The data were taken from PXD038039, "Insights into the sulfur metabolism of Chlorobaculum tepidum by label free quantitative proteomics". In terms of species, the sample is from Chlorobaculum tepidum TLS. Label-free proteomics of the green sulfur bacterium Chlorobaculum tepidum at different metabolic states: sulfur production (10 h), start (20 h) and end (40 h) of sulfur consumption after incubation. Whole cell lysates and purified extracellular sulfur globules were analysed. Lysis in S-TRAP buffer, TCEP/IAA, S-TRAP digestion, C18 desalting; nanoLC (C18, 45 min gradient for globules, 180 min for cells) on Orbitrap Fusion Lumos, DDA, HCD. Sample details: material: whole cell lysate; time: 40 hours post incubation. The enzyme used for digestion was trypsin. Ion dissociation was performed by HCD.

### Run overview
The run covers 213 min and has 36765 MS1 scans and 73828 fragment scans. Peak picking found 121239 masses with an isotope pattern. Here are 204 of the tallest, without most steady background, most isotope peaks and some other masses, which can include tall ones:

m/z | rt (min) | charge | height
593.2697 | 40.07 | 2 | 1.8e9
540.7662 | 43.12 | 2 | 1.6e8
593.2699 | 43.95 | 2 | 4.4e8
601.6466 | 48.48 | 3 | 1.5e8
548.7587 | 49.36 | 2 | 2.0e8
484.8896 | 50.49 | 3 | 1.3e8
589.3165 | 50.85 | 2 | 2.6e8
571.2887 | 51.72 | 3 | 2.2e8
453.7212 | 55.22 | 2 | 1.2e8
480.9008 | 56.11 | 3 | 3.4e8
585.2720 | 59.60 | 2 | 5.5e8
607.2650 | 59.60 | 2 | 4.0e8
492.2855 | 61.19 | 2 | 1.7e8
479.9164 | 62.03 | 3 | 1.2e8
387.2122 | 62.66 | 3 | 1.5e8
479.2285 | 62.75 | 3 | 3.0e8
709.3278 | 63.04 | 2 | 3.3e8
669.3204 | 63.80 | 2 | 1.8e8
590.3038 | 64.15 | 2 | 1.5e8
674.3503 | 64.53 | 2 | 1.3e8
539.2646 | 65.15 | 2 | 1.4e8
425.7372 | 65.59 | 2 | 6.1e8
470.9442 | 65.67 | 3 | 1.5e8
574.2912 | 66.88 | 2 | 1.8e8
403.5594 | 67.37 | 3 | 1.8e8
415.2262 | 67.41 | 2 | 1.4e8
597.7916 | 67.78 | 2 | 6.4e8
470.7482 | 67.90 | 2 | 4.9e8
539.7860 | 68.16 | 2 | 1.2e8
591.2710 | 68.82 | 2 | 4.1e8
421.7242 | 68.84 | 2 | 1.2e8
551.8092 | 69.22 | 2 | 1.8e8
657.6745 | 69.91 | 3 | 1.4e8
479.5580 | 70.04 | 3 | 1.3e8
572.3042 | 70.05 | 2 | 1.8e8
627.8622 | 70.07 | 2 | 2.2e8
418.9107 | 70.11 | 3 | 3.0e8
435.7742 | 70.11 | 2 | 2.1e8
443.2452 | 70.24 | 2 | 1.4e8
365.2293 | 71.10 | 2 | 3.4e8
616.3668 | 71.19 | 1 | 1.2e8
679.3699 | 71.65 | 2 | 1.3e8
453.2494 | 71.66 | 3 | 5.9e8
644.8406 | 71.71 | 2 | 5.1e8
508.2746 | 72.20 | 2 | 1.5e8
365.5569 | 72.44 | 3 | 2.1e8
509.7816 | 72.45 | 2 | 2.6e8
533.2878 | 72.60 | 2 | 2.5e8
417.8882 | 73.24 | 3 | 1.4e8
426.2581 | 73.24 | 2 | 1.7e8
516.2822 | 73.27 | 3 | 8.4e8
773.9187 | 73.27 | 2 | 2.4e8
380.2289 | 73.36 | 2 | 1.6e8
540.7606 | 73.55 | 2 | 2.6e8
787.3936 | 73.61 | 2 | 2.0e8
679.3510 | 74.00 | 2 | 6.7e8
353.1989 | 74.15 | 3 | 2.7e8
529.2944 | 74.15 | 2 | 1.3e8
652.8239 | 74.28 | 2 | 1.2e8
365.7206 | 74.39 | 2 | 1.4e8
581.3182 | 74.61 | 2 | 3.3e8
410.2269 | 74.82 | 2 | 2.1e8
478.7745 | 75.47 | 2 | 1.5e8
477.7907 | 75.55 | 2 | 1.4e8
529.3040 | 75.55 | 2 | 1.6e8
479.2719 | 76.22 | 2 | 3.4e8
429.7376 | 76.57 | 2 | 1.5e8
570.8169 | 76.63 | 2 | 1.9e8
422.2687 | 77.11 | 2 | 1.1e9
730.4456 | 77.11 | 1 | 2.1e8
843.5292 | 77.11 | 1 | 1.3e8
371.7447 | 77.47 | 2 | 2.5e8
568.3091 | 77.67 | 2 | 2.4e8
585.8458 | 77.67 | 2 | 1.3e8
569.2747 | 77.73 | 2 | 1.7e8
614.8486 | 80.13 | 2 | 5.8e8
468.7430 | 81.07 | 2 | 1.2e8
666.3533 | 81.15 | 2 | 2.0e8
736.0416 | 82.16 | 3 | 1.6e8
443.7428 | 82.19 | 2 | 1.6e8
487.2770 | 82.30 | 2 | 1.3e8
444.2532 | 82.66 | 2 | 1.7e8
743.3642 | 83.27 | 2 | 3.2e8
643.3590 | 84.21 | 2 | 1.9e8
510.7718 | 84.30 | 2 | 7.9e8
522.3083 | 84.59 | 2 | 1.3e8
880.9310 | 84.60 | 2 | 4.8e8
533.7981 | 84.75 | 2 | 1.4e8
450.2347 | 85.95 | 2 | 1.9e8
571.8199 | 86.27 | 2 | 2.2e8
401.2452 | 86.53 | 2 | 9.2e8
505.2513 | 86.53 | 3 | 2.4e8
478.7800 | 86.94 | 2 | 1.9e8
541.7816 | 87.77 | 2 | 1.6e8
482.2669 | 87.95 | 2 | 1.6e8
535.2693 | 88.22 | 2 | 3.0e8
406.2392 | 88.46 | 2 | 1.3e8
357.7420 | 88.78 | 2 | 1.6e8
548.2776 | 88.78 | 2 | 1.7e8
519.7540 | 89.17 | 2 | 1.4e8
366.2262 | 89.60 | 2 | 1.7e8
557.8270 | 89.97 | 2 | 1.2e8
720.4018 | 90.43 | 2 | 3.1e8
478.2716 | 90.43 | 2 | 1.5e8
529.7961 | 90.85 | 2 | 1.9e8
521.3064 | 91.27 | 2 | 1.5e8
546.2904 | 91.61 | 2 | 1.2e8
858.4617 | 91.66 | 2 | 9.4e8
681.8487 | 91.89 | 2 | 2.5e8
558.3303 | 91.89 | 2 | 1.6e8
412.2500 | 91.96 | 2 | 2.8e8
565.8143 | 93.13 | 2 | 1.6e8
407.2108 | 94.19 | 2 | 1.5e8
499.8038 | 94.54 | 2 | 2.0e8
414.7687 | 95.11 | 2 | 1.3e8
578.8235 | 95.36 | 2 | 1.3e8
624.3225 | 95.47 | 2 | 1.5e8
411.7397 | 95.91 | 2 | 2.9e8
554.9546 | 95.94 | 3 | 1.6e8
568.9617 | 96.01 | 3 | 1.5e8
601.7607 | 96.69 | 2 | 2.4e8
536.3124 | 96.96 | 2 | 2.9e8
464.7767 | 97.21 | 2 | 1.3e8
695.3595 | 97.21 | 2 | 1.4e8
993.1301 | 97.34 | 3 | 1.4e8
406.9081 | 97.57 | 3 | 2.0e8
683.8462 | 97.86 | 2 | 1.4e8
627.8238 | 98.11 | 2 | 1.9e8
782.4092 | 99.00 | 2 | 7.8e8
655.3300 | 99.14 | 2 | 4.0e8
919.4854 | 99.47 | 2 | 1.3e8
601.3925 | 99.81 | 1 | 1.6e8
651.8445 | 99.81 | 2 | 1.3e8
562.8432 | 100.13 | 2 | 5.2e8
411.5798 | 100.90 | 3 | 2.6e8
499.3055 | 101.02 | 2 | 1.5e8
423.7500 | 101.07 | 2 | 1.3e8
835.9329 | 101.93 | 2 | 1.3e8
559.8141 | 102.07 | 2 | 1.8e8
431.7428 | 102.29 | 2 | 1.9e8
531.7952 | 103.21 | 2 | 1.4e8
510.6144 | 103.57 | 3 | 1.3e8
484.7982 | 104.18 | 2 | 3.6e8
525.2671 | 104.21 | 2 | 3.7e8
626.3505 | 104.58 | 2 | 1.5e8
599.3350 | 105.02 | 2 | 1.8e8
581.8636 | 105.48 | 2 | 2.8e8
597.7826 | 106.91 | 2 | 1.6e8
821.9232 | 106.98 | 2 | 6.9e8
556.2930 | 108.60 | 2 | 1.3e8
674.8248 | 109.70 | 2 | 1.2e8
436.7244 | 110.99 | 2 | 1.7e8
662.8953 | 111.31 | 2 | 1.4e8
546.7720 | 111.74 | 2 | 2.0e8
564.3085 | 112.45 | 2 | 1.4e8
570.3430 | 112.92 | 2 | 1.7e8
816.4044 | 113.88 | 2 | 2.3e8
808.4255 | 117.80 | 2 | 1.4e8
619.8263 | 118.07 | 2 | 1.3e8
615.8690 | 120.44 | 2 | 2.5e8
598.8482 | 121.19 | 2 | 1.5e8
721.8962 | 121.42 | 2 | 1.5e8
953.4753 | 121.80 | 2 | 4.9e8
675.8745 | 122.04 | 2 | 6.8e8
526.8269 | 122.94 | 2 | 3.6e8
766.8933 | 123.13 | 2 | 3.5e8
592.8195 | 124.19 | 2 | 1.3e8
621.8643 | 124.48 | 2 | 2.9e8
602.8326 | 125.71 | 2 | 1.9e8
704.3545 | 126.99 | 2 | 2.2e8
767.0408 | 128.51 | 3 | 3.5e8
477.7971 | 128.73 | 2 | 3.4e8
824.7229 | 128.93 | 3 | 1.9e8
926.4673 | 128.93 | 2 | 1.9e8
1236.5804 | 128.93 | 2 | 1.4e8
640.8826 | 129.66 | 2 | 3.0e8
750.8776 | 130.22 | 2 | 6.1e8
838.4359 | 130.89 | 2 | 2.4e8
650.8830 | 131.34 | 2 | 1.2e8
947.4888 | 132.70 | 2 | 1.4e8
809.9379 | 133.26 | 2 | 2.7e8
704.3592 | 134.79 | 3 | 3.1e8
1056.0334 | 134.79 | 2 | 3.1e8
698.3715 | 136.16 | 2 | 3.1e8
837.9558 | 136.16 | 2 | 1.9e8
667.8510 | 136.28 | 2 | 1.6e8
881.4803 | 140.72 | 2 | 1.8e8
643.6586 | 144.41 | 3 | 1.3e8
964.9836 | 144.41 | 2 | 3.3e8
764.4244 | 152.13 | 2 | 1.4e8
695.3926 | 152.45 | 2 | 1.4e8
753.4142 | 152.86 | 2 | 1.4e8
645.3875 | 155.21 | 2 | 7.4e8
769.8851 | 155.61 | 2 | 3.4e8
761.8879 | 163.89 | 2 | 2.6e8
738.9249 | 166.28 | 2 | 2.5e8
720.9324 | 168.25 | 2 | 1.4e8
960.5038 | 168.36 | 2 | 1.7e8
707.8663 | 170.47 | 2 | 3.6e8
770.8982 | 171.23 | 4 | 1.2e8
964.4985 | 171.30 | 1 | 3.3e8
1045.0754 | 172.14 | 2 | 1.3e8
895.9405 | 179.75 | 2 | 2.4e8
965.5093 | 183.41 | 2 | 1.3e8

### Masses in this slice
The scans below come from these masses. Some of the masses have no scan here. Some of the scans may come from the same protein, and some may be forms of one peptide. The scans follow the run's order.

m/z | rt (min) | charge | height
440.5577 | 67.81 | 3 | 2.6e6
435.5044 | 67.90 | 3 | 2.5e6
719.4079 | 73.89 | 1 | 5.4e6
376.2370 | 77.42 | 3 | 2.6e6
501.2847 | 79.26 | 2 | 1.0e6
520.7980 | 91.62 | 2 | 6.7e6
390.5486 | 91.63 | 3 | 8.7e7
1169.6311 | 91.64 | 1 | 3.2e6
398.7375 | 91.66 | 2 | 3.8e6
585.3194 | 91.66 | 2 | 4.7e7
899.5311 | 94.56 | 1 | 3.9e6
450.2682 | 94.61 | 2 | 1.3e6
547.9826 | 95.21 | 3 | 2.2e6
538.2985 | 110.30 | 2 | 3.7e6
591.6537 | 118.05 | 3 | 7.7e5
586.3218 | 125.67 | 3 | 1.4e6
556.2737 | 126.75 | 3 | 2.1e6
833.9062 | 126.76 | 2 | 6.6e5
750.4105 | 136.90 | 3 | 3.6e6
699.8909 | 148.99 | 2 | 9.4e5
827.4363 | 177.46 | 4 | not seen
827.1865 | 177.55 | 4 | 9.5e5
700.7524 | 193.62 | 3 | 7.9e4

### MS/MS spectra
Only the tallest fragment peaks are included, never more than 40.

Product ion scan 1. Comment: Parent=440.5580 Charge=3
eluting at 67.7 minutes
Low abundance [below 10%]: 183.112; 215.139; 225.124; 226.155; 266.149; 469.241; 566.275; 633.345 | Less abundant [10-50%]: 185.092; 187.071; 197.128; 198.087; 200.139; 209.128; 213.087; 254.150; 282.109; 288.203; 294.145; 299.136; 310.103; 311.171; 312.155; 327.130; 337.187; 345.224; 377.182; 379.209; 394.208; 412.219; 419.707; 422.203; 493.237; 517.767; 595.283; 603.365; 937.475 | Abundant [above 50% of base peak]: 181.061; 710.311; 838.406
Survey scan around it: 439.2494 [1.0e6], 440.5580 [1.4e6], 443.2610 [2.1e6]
Shortlist:
  AVDPVKDSEGFR	0.99
Marked peaks: {"y3": 379.209, "y5": 595.283, "y6": 710.311, "y7": 838.406, "y7(2+)": 419.707, "y8": 937.475, "y8(2+)": 469.241, "y9(2+)": 517.767, "y10-H2O(2+)": 566.275, "int. VDP": 312.155}

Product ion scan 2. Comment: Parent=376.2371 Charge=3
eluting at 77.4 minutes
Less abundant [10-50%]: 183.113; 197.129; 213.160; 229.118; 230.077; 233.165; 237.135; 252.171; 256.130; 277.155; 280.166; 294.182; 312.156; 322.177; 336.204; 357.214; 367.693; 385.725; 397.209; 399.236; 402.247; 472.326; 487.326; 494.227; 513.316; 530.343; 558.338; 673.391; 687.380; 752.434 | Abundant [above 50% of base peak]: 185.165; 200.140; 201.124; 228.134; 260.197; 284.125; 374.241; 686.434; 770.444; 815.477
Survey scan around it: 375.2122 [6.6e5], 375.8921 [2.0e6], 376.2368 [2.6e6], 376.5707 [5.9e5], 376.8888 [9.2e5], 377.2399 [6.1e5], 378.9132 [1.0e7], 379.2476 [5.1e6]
Shortlist:
  VIVEGVNIRK	0.90
Marked peaks: {"y4": 530.343, "y6": 686.434, "y7": 815.477, "b2": 213.160, "y3-NH3(2+)": 200.140, "y4-NH3": 513.316, "y7-H2O(2+)": 399.236, "a2": 185.165}
Probable second peptide in the scan: NIKPGELNLK/3 at m/z 375.89, with b2 228.134, y2 260.197, y3 374.241, y4 487.326, y6 673.391, b7 752.434, y7 770.444

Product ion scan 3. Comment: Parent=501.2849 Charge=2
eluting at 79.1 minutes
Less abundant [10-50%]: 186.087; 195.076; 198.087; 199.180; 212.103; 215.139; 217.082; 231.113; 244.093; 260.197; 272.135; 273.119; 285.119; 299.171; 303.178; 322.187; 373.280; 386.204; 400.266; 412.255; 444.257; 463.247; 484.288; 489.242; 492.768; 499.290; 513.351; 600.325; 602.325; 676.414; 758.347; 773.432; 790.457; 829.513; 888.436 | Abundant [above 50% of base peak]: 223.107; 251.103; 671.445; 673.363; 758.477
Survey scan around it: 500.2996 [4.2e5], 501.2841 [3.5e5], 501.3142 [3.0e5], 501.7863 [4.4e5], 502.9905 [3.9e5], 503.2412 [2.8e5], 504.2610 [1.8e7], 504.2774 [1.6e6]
Shortlist:
  GDASGQLLLK	0.99
Marked peaks: {"y2": 260.197, "y3": 373.280, "y6": 671.445, "y7": 758.477, "y8": 829.513, "b3": 244.093, "precursor-NH3(2+)": 492.768, "int. SGQ": 273.119, "int. GQL": 299.171, "int. SGQL": 386.204, "int. GQLL": 412.255}

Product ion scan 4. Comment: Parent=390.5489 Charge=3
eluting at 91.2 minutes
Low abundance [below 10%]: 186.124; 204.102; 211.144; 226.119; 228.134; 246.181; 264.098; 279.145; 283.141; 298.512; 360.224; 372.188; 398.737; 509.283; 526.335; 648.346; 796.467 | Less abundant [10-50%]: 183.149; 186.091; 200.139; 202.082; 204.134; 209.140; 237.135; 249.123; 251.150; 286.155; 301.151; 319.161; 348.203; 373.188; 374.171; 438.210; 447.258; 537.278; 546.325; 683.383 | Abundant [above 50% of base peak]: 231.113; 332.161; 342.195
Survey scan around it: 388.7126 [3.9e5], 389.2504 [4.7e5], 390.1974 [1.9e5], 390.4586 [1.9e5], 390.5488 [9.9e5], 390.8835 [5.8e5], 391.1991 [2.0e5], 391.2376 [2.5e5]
Shortlist:
  EFPIHVSNVK	0.99
Marked peaks: {"y2": 246.181, "y3": 360.224, "y4": 447.258, "y5": 546.325, "y6": 683.383, "y6(2+)": 342.195, "y7": 796.467, "y7(2+)": 398.737, "y8(3+)": 298.512, "b3": 374.171, "a2": 249.123, "int. VSN-H2O": 283.141, "int. VSN": 301.151, "int. PIH": 348.203, "int. HVSN": 438.210, "int. PIHVSN": 648.346}

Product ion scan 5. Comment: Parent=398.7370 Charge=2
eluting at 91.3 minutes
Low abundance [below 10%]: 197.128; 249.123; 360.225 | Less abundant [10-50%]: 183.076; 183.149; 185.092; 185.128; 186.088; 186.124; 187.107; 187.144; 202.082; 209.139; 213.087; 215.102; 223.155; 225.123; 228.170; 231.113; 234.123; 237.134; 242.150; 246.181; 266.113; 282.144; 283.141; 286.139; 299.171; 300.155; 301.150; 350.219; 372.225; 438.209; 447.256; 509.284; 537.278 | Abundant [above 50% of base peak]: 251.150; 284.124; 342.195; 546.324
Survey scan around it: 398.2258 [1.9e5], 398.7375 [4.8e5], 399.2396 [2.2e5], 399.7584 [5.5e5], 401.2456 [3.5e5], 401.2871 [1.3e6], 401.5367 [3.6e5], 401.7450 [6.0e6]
Compared with scan 4, this peptide measures about 373.17 Da lighter. The two peak together, so the shorter may have broken off the longer in the ion source. The peaks in common include that scan's y2, y3, y4, y5 and y6(2+).
Shortlist:
  IHVSNVK	0.98
Marked peaks: {"y2": 246.181, "y3": 360.225, "y4": 447.256, "y5": 546.324, "y6(2+)": 342.195, "b2": 251.150, "b3": 350.219, "y2-H2O": 228.170, "a2": 223.155, "int. VSN-H2O": 283.141, "int. VSN": 301.150, "int. HVSN": 438.209}

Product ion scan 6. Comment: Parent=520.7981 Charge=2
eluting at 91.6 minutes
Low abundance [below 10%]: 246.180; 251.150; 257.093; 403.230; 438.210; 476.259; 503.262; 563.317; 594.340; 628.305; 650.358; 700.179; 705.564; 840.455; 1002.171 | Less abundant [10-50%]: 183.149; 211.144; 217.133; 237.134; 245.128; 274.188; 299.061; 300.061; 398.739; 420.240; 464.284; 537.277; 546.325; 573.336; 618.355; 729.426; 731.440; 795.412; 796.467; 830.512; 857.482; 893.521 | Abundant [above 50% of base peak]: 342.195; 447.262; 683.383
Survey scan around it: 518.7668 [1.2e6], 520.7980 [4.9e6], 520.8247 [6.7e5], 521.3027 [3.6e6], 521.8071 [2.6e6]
Relative to scan 4, this peptide measures about 129.04 Da lighter. The two peak together, so the shorter may have broken off the longer in the ion source. Recurring here: that scan's y2, y5, y6, y6(2+), y7 and y7(2+). Shifted by that mass: that scan's b3 to 245.128 (b2 here).
Shortlist:
  FPIHVSNVK	0.99
Marked peaks: {"y2": 246.180, "y5": 546.325, "y6": 683.383, "y6(2+)": 342.195, "y7": 796.467, "y7(2+)": 398.739, "y8": 893.521, "b2": 245.128, "b5": 594.340, "b7": 795.412, "a2": 217.133, "int. PI-CO": 183.149, "int. PI": 211.144, "int. HV": 237.134, "int. IH": 251.150, "int. HVSN": 438.210}

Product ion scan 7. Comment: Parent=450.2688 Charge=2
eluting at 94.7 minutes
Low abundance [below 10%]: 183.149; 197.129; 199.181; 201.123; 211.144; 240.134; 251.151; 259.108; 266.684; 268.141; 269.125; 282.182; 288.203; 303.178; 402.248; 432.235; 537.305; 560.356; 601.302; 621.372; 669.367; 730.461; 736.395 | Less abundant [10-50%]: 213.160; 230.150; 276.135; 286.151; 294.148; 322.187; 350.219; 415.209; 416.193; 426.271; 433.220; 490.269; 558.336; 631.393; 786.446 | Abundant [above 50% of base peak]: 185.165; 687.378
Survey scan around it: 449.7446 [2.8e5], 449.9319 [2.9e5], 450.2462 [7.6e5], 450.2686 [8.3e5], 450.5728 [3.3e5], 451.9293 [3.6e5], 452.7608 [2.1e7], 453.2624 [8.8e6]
Shortlist:
  IVEGVNIR	0.99
Marked peaks: {"y2": 288.203, "y3": 402.248, "y5": 558.336, "y6": 687.378, "y7": 786.446, "b2": 213.160, "y6-H2O": 669.367, "a2": 185.165}

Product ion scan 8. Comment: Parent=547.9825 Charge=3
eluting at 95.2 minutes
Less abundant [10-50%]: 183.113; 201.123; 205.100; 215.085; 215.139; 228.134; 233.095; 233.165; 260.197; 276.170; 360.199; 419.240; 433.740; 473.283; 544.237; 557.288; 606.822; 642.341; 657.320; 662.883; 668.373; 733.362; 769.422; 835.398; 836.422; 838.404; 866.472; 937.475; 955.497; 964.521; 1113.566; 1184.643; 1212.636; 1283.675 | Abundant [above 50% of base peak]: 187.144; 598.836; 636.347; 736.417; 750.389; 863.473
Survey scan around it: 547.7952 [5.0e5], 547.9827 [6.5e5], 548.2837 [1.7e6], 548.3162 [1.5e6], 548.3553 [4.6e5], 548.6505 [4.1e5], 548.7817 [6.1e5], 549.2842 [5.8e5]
Shortlist:
  AVFKPRPDVDSAVIK	0.90
Marked peaks: {"y2": 260.197, "y11(2+)": 598.836, "y12(2+)": 662.883, "y13(2+)": 736.417, "b11": 1212.636, "b11(2+)": 606.822, "b12": 1283.675, "b12(2+)": 642.341, "a11": 1184.643}
Probable second peptide in the scan: MTLNYLANR/2 at m/z 548.28, with b2 233.095, y3 360.199, y4 473.283, y5 636.347, y6 750.389, y7 863.473, y8 964.521

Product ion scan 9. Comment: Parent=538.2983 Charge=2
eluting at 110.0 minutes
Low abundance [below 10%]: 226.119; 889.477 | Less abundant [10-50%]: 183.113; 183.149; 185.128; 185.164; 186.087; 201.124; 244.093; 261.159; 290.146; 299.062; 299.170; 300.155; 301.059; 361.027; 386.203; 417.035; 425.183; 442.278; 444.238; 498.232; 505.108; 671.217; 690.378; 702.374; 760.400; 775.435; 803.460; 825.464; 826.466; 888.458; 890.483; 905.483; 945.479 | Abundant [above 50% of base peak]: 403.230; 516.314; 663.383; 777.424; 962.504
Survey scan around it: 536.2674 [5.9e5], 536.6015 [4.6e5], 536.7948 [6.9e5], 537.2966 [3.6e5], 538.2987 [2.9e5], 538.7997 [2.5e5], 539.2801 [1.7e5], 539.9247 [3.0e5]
Shortlist:
  LGQNFLLDR	0.99
Marked peaks: {"y2": 290.146, "y3": 403.230, "y4": 516.314, "y5": 663.383, "y6": 777.424, "y7": 905.483, "y8": 962.504, "b3": 299.170, "y3-NH3": 386.203, "y6-NH3": 760.400, "y7-NH3": 888.458, "y7-H2O(2+)": 444.238, "y8-NH3": 945.479, "int. GQ": 186.087, "int. FL": 261.159}

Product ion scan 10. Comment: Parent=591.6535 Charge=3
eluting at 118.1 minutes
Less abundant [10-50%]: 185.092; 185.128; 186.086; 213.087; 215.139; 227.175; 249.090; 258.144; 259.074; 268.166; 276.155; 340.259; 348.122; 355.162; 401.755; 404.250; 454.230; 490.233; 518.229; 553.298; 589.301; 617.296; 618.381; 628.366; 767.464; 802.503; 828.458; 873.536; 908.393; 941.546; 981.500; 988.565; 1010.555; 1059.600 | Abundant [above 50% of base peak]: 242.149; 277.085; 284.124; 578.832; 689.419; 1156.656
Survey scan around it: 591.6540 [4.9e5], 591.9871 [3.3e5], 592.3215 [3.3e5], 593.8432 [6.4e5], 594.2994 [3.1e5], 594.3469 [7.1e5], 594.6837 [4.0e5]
Shortlist:
  M(ox)EAGIVPADALATIKEK	0.99
Marked peaks: {"y2": 276.155, "y3": 404.250, "y5": 618.381, "y6": 689.419, "y7": 802.503, "y7(2+)": 401.755, "y8": 873.536, "y9": 988.565, "y10": 1059.600, "y11": 1156.656, "y11(2+)": 578.832, "y12(2+)": 628.366, "b2": 277.085, "b3": 348.122, "b5": 518.229, "b6": 617.296, "y2-H2O": 258.144, "b2-CH4SO": 213.087, "b2-H2O": 259.074, "b3-CH4SO": 284.124, "b5-CH4SO": 454.230, "b6-CH4SO": 553.298, "a2": 249.090, "a5": 490.233, "a6": 589.301, "int. AL": 185.128, "int. TI": 215.139, "int. AGI": 242.149, "int. VPA": 268.166, "int. PADA": 355.162}

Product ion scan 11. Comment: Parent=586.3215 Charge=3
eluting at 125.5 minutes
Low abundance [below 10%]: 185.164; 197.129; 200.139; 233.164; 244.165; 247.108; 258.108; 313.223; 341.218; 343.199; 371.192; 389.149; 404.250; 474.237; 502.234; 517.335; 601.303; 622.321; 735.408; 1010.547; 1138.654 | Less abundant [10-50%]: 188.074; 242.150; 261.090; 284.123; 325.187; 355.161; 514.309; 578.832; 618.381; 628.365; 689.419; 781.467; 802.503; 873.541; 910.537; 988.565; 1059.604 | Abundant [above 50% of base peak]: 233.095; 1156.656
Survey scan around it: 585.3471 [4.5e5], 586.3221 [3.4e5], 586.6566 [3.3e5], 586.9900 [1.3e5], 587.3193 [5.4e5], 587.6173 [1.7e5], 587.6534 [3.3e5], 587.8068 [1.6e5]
Relative to scan 10, the neutral mass is about 16.00 Da lighter. Recurring here: scan 10's y6, y7, y8, y9, y10, y11, y11(2+) and y12(2+). Shifted by that mass: that scan's b2 to 261.090, b5 to 502.234, b6 to 601.303.
Shortlist:
  MEAGIVPADALATIKEK	0.99
Marked peaks: {"y3": 404.250, "y4": 517.335, "y5": 618.381, "y6": 689.419, "y7": 802.503, "y8": 873.541, "y9": 988.565, "y10": 1059.604, "y11": 1156.656, "y11(2+)": 578.832, "y12(2+)": 628.365, "b2": 261.090, "b4": 389.149, "b5": 502.234, "b6": 601.303, "y11-H2O": 1138.654, "a2": 233.095, "a5": 474.237, "int. VP": 197.129, "int. AGI": 242.150, "int. EAG": 258.108, "int. PAD": 284.123, "int. AGIV": 341.218, "int. PADA": 355.161, "int. EAGI": 371.192}

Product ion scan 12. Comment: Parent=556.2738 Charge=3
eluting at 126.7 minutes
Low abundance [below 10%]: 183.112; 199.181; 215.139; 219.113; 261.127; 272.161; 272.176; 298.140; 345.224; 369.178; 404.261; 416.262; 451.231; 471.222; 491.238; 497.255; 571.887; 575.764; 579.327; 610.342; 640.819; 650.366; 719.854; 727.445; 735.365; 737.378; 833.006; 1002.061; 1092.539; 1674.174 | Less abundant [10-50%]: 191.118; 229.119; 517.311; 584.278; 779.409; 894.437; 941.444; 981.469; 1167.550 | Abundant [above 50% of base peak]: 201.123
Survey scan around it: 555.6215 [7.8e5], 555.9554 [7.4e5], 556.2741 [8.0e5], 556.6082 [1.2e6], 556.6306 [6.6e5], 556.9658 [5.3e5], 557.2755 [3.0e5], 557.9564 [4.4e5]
Shortlist:
  DISAIWSDEAKFER	0.99
Marked peaks: {"y3": 451.231, "y4": 579.327, "y5": 650.366, "y6": 779.409, "y7": 894.437, "y8": 981.469, "y8(2+)": 491.238, "y9": 1167.550, "y9(2+)": 584.278, "y10(2+)": 640.819, "y12(2+)": 719.854, "b2": 229.119, "y9-NH3(2+)": 575.764, "b3-H2O": 298.140, "b4-H2O": 369.178, "a2": 201.123, "int. ISA": 272.161}
Probable second peptide in the scan: LM(ox)VHISEDPLTAVAR/3 at m/z 556.63, with b2 261.127, y3 345.224, y4 416.262, b4 497.255, y5 517.311, b5 610.342, y7 727.445, b8 941.444

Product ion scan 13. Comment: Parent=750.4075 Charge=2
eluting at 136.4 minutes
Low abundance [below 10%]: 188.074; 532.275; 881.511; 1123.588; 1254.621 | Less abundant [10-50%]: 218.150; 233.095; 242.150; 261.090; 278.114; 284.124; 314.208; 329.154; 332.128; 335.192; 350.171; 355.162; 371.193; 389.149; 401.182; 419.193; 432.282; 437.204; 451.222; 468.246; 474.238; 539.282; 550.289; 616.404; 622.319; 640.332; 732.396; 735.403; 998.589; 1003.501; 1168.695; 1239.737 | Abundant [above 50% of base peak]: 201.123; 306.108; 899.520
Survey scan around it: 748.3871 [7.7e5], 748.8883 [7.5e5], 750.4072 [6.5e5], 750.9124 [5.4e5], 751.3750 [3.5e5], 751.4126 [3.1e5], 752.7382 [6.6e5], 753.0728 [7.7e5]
Relative to scan 11, the neutral mass is about 257.14 Da lighter. Shared peaks include that scan's b2 and b4. Shifted by that mass: scan 11's y6 to 432.282 (y4 here), y8 to 616.404 (y6 here), y11 to 899.520 (y9 here).
Shortlist:
  MEAGIVPADALATIK	0.99
Marked peaks: {"y4": 432.282, "y6": 616.404, "y9": 899.520, "y10": 998.589, "y12": 1168.695, "y13": 1239.737, "b2": 261.090, "b3": 332.128, "b4": 389.149, "y9-H2O": 881.511, "a2": 233.095, "int. AGI": 242.150, "int. PAD": 284.124, "int. PADA": 355.162, "int. EAGI": 371.193, "int. PADAL": 468.246, "int. PADALA": 539.282}

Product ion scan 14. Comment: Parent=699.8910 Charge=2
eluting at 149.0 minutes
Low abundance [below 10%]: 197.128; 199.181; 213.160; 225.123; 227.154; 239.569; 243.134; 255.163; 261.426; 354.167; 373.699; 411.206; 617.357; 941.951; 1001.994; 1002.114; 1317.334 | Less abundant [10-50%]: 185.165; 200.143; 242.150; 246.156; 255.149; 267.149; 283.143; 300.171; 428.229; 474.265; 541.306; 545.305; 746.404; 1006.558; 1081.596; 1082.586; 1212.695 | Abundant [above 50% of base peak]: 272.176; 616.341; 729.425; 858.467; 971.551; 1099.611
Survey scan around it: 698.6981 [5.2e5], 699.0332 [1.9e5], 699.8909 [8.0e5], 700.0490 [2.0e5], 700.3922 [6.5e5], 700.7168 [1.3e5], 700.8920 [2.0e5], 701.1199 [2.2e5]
Shortlist:
  WLQLEIAAVEAR	0.99
Marked peaks: {"y2": 246.156, "y4": 474.265, "y5": 545.305, "y6": 616.341, "y7": 729.425, "y8": 858.467, "y9": 971.551, "y10": 1099.611, "y11": 1212.695, "b2": 300.171, "b3": 428.229, "y10-H2O": 1081.596, "y10-NH3": 1082.586, "b3-NH3": 411.206, "a2": 272.176, "int. LE-H2O": 225.123, "int. LQ": 242.150, "int. LE": 243.134}

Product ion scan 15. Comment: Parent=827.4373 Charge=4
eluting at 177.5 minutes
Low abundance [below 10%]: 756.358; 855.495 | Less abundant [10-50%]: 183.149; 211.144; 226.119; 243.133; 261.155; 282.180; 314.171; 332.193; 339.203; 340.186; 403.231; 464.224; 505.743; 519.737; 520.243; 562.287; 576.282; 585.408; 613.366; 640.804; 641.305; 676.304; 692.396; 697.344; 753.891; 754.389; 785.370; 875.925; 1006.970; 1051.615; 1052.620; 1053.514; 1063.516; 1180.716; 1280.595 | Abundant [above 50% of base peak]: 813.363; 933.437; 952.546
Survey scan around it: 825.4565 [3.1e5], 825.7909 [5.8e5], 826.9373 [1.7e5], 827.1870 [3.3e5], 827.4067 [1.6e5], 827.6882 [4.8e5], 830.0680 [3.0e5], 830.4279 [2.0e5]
Shortlist:
  FNREEHPQIELIEDDFLKVPLEPLAAGGK with an M+2 precursor	0.99
Marked peaks: {"y3": 261.155, "y4": 332.193, "y5": 403.231, "y7": 613.366, "y9": 855.495, "y10": 952.546, "y11": 1051.615, "b5": 676.304, "b6": 813.363, "b8(2+)": 519.737, "b9(2+)": 576.282, "b10": 1280.595, "b10(2+)": 640.804, "b11(2+)": 697.344, "b12(2+)": 753.891, "b14(2+)": 875.925, "b15(2+)": 933.437, "b16(2+)": 1006.970, "b17(2+)": 1063.516, "a6": 785.370, "int. PL-CO": 183.149, "int. PL": 211.144, "int. PQ": 226.119, "int. IE": 243.133, "int. PLA": 282.180, "int. PQI": 339.203, "int. PLE": 340.186, "b8(2+) isotope": 520.243, "b10(2+) isotope": 641.305, "b12(2+) isotope": 754.389, "y11 isotope": 1052.620}

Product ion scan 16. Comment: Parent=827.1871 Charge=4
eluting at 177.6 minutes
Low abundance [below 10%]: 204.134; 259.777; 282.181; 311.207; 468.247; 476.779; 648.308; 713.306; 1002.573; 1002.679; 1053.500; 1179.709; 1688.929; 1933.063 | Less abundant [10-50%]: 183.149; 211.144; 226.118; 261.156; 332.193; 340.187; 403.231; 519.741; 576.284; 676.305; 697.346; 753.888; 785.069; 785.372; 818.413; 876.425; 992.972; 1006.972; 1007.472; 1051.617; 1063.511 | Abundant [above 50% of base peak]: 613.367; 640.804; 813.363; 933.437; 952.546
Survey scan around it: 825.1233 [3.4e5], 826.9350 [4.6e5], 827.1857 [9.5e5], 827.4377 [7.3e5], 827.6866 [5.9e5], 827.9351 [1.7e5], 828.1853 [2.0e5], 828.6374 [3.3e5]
Shortlist:
  FNREEHPQIELIEDDFLKVPLEPLAAGGK with an M+1 precursor	0.99
Marked peaks: {"y2": 204.134, "y3": 261.156, "y4": 332.193, "y5": 403.231, "y7": 613.367, "y10": 952.546, "y10(2+)": 476.779, "y11": 1051.617, "y12": 1179.709, "b5": 676.305, "b6": 813.363, "b8(2+)": 519.741, "b9(2+)": 576.284, "b10(2+)": 640.804, "b11(2+)": 697.346, "b12(2+)": 753.888, "b13(2+)": 818.413, "b15(2+)": 933.437, "b16(2+)": 1006.972, "b17(2+)": 1063.511, "b19(3+)": 785.069, "a5": 648.308, "a6": 785.372, "int. PL-CO": 183.149, "int. PL": 211.144, "int. PQ": 226.118, "int. PLA": 282.181, "int. PLE": 340.187, "int. PQIE": 468.247, "b16(2+) isotope": 1007.472}

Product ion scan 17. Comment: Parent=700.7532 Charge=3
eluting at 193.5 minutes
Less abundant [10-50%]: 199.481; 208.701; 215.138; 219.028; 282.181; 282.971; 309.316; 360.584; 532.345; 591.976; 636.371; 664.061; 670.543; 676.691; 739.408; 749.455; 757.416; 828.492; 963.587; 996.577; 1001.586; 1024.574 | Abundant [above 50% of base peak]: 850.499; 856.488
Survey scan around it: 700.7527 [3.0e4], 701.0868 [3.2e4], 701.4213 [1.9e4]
Shortlist:
  LRAESLSVPALITLFTQLK	0.90
Marked peaks: {"y5": 636.371, "y6": 749.455, "y7": 850.499, "y8": 963.587, "b7": 757.416, "b8": 856.488, "b10": 1024.574, "b7-H2O": 739.408, "a8": 828.492, "a10": 996.577, "int. IT": 215.138, "int. PAL": 282.181}

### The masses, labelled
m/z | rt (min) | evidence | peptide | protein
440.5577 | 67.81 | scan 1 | AVDPVKDSEGFR | rsmA
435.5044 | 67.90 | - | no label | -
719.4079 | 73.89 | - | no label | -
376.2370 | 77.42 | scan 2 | VIVEGVNIRK | rplX
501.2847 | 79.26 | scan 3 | GDASGQLLLK | rsmA
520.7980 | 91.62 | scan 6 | FPIHVSNVK | rplX
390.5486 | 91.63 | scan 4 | EFPIHVSNVK | rplX
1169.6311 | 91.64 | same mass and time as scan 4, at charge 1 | EFPIHVSNVK | rplX
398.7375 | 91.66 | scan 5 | IHVSNVK | rplX
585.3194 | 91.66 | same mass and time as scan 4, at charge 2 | EFPIHVSNVK | rplX
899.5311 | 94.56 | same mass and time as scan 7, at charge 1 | IVEGVNIR | rplX
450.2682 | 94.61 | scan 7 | IVEGVNIR | rplX
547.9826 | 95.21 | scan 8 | AVFKPRPDVDSAVIK | rsmA
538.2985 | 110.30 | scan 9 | LGQNFLLDR | rsmA
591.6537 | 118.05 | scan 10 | M(ox)EAGIVPADALATIKEK | purB
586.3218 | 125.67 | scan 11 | MEAGIVPADALATIKEK | purB
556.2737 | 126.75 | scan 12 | DISAIWSDEAKFER | purB
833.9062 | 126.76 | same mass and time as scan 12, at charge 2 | DISAIWSDEAKFER | purB
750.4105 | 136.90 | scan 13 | MEAGIVPADALATIK | purB
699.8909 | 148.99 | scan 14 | WLQLEIAAVEAR | purB
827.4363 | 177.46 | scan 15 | FNREEHPQIELIEDDFLKVPLEPLAAGGK with an M+2 precursor | rsmA
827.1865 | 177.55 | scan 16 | FNREEHPQIELIEDDFLKVPLEPLAAGGK with an M+1 precursor | rsmA
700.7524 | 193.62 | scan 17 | LRAESLSVPALITLFTQLK | rsmA

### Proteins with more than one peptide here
- Scans 1, 3, 8, 9, 15, 16 and 17: 6 peptides of Ribosomal RNA small subunit methyltransferase A (rsmA, Q8KE87). These scans cover residues 17-25, 76-104, 176-190, 195-206, 240-258 and 263-272 of its 275 residues.
- Scans 2, 4, 5, 6 and 7: 5 peptides of Large ribosomal subunit protein uL24 (rplX, Q8KAI3). These scans cover residues 42-51 and 69-78 of its 80 residues.
- Scans 10, 11, 12, 13 and 14: 4 peptides of Adenylosuccinate lyase (purB, Q8KDQ6). These scans cover residues 9-51 of its 434 residues.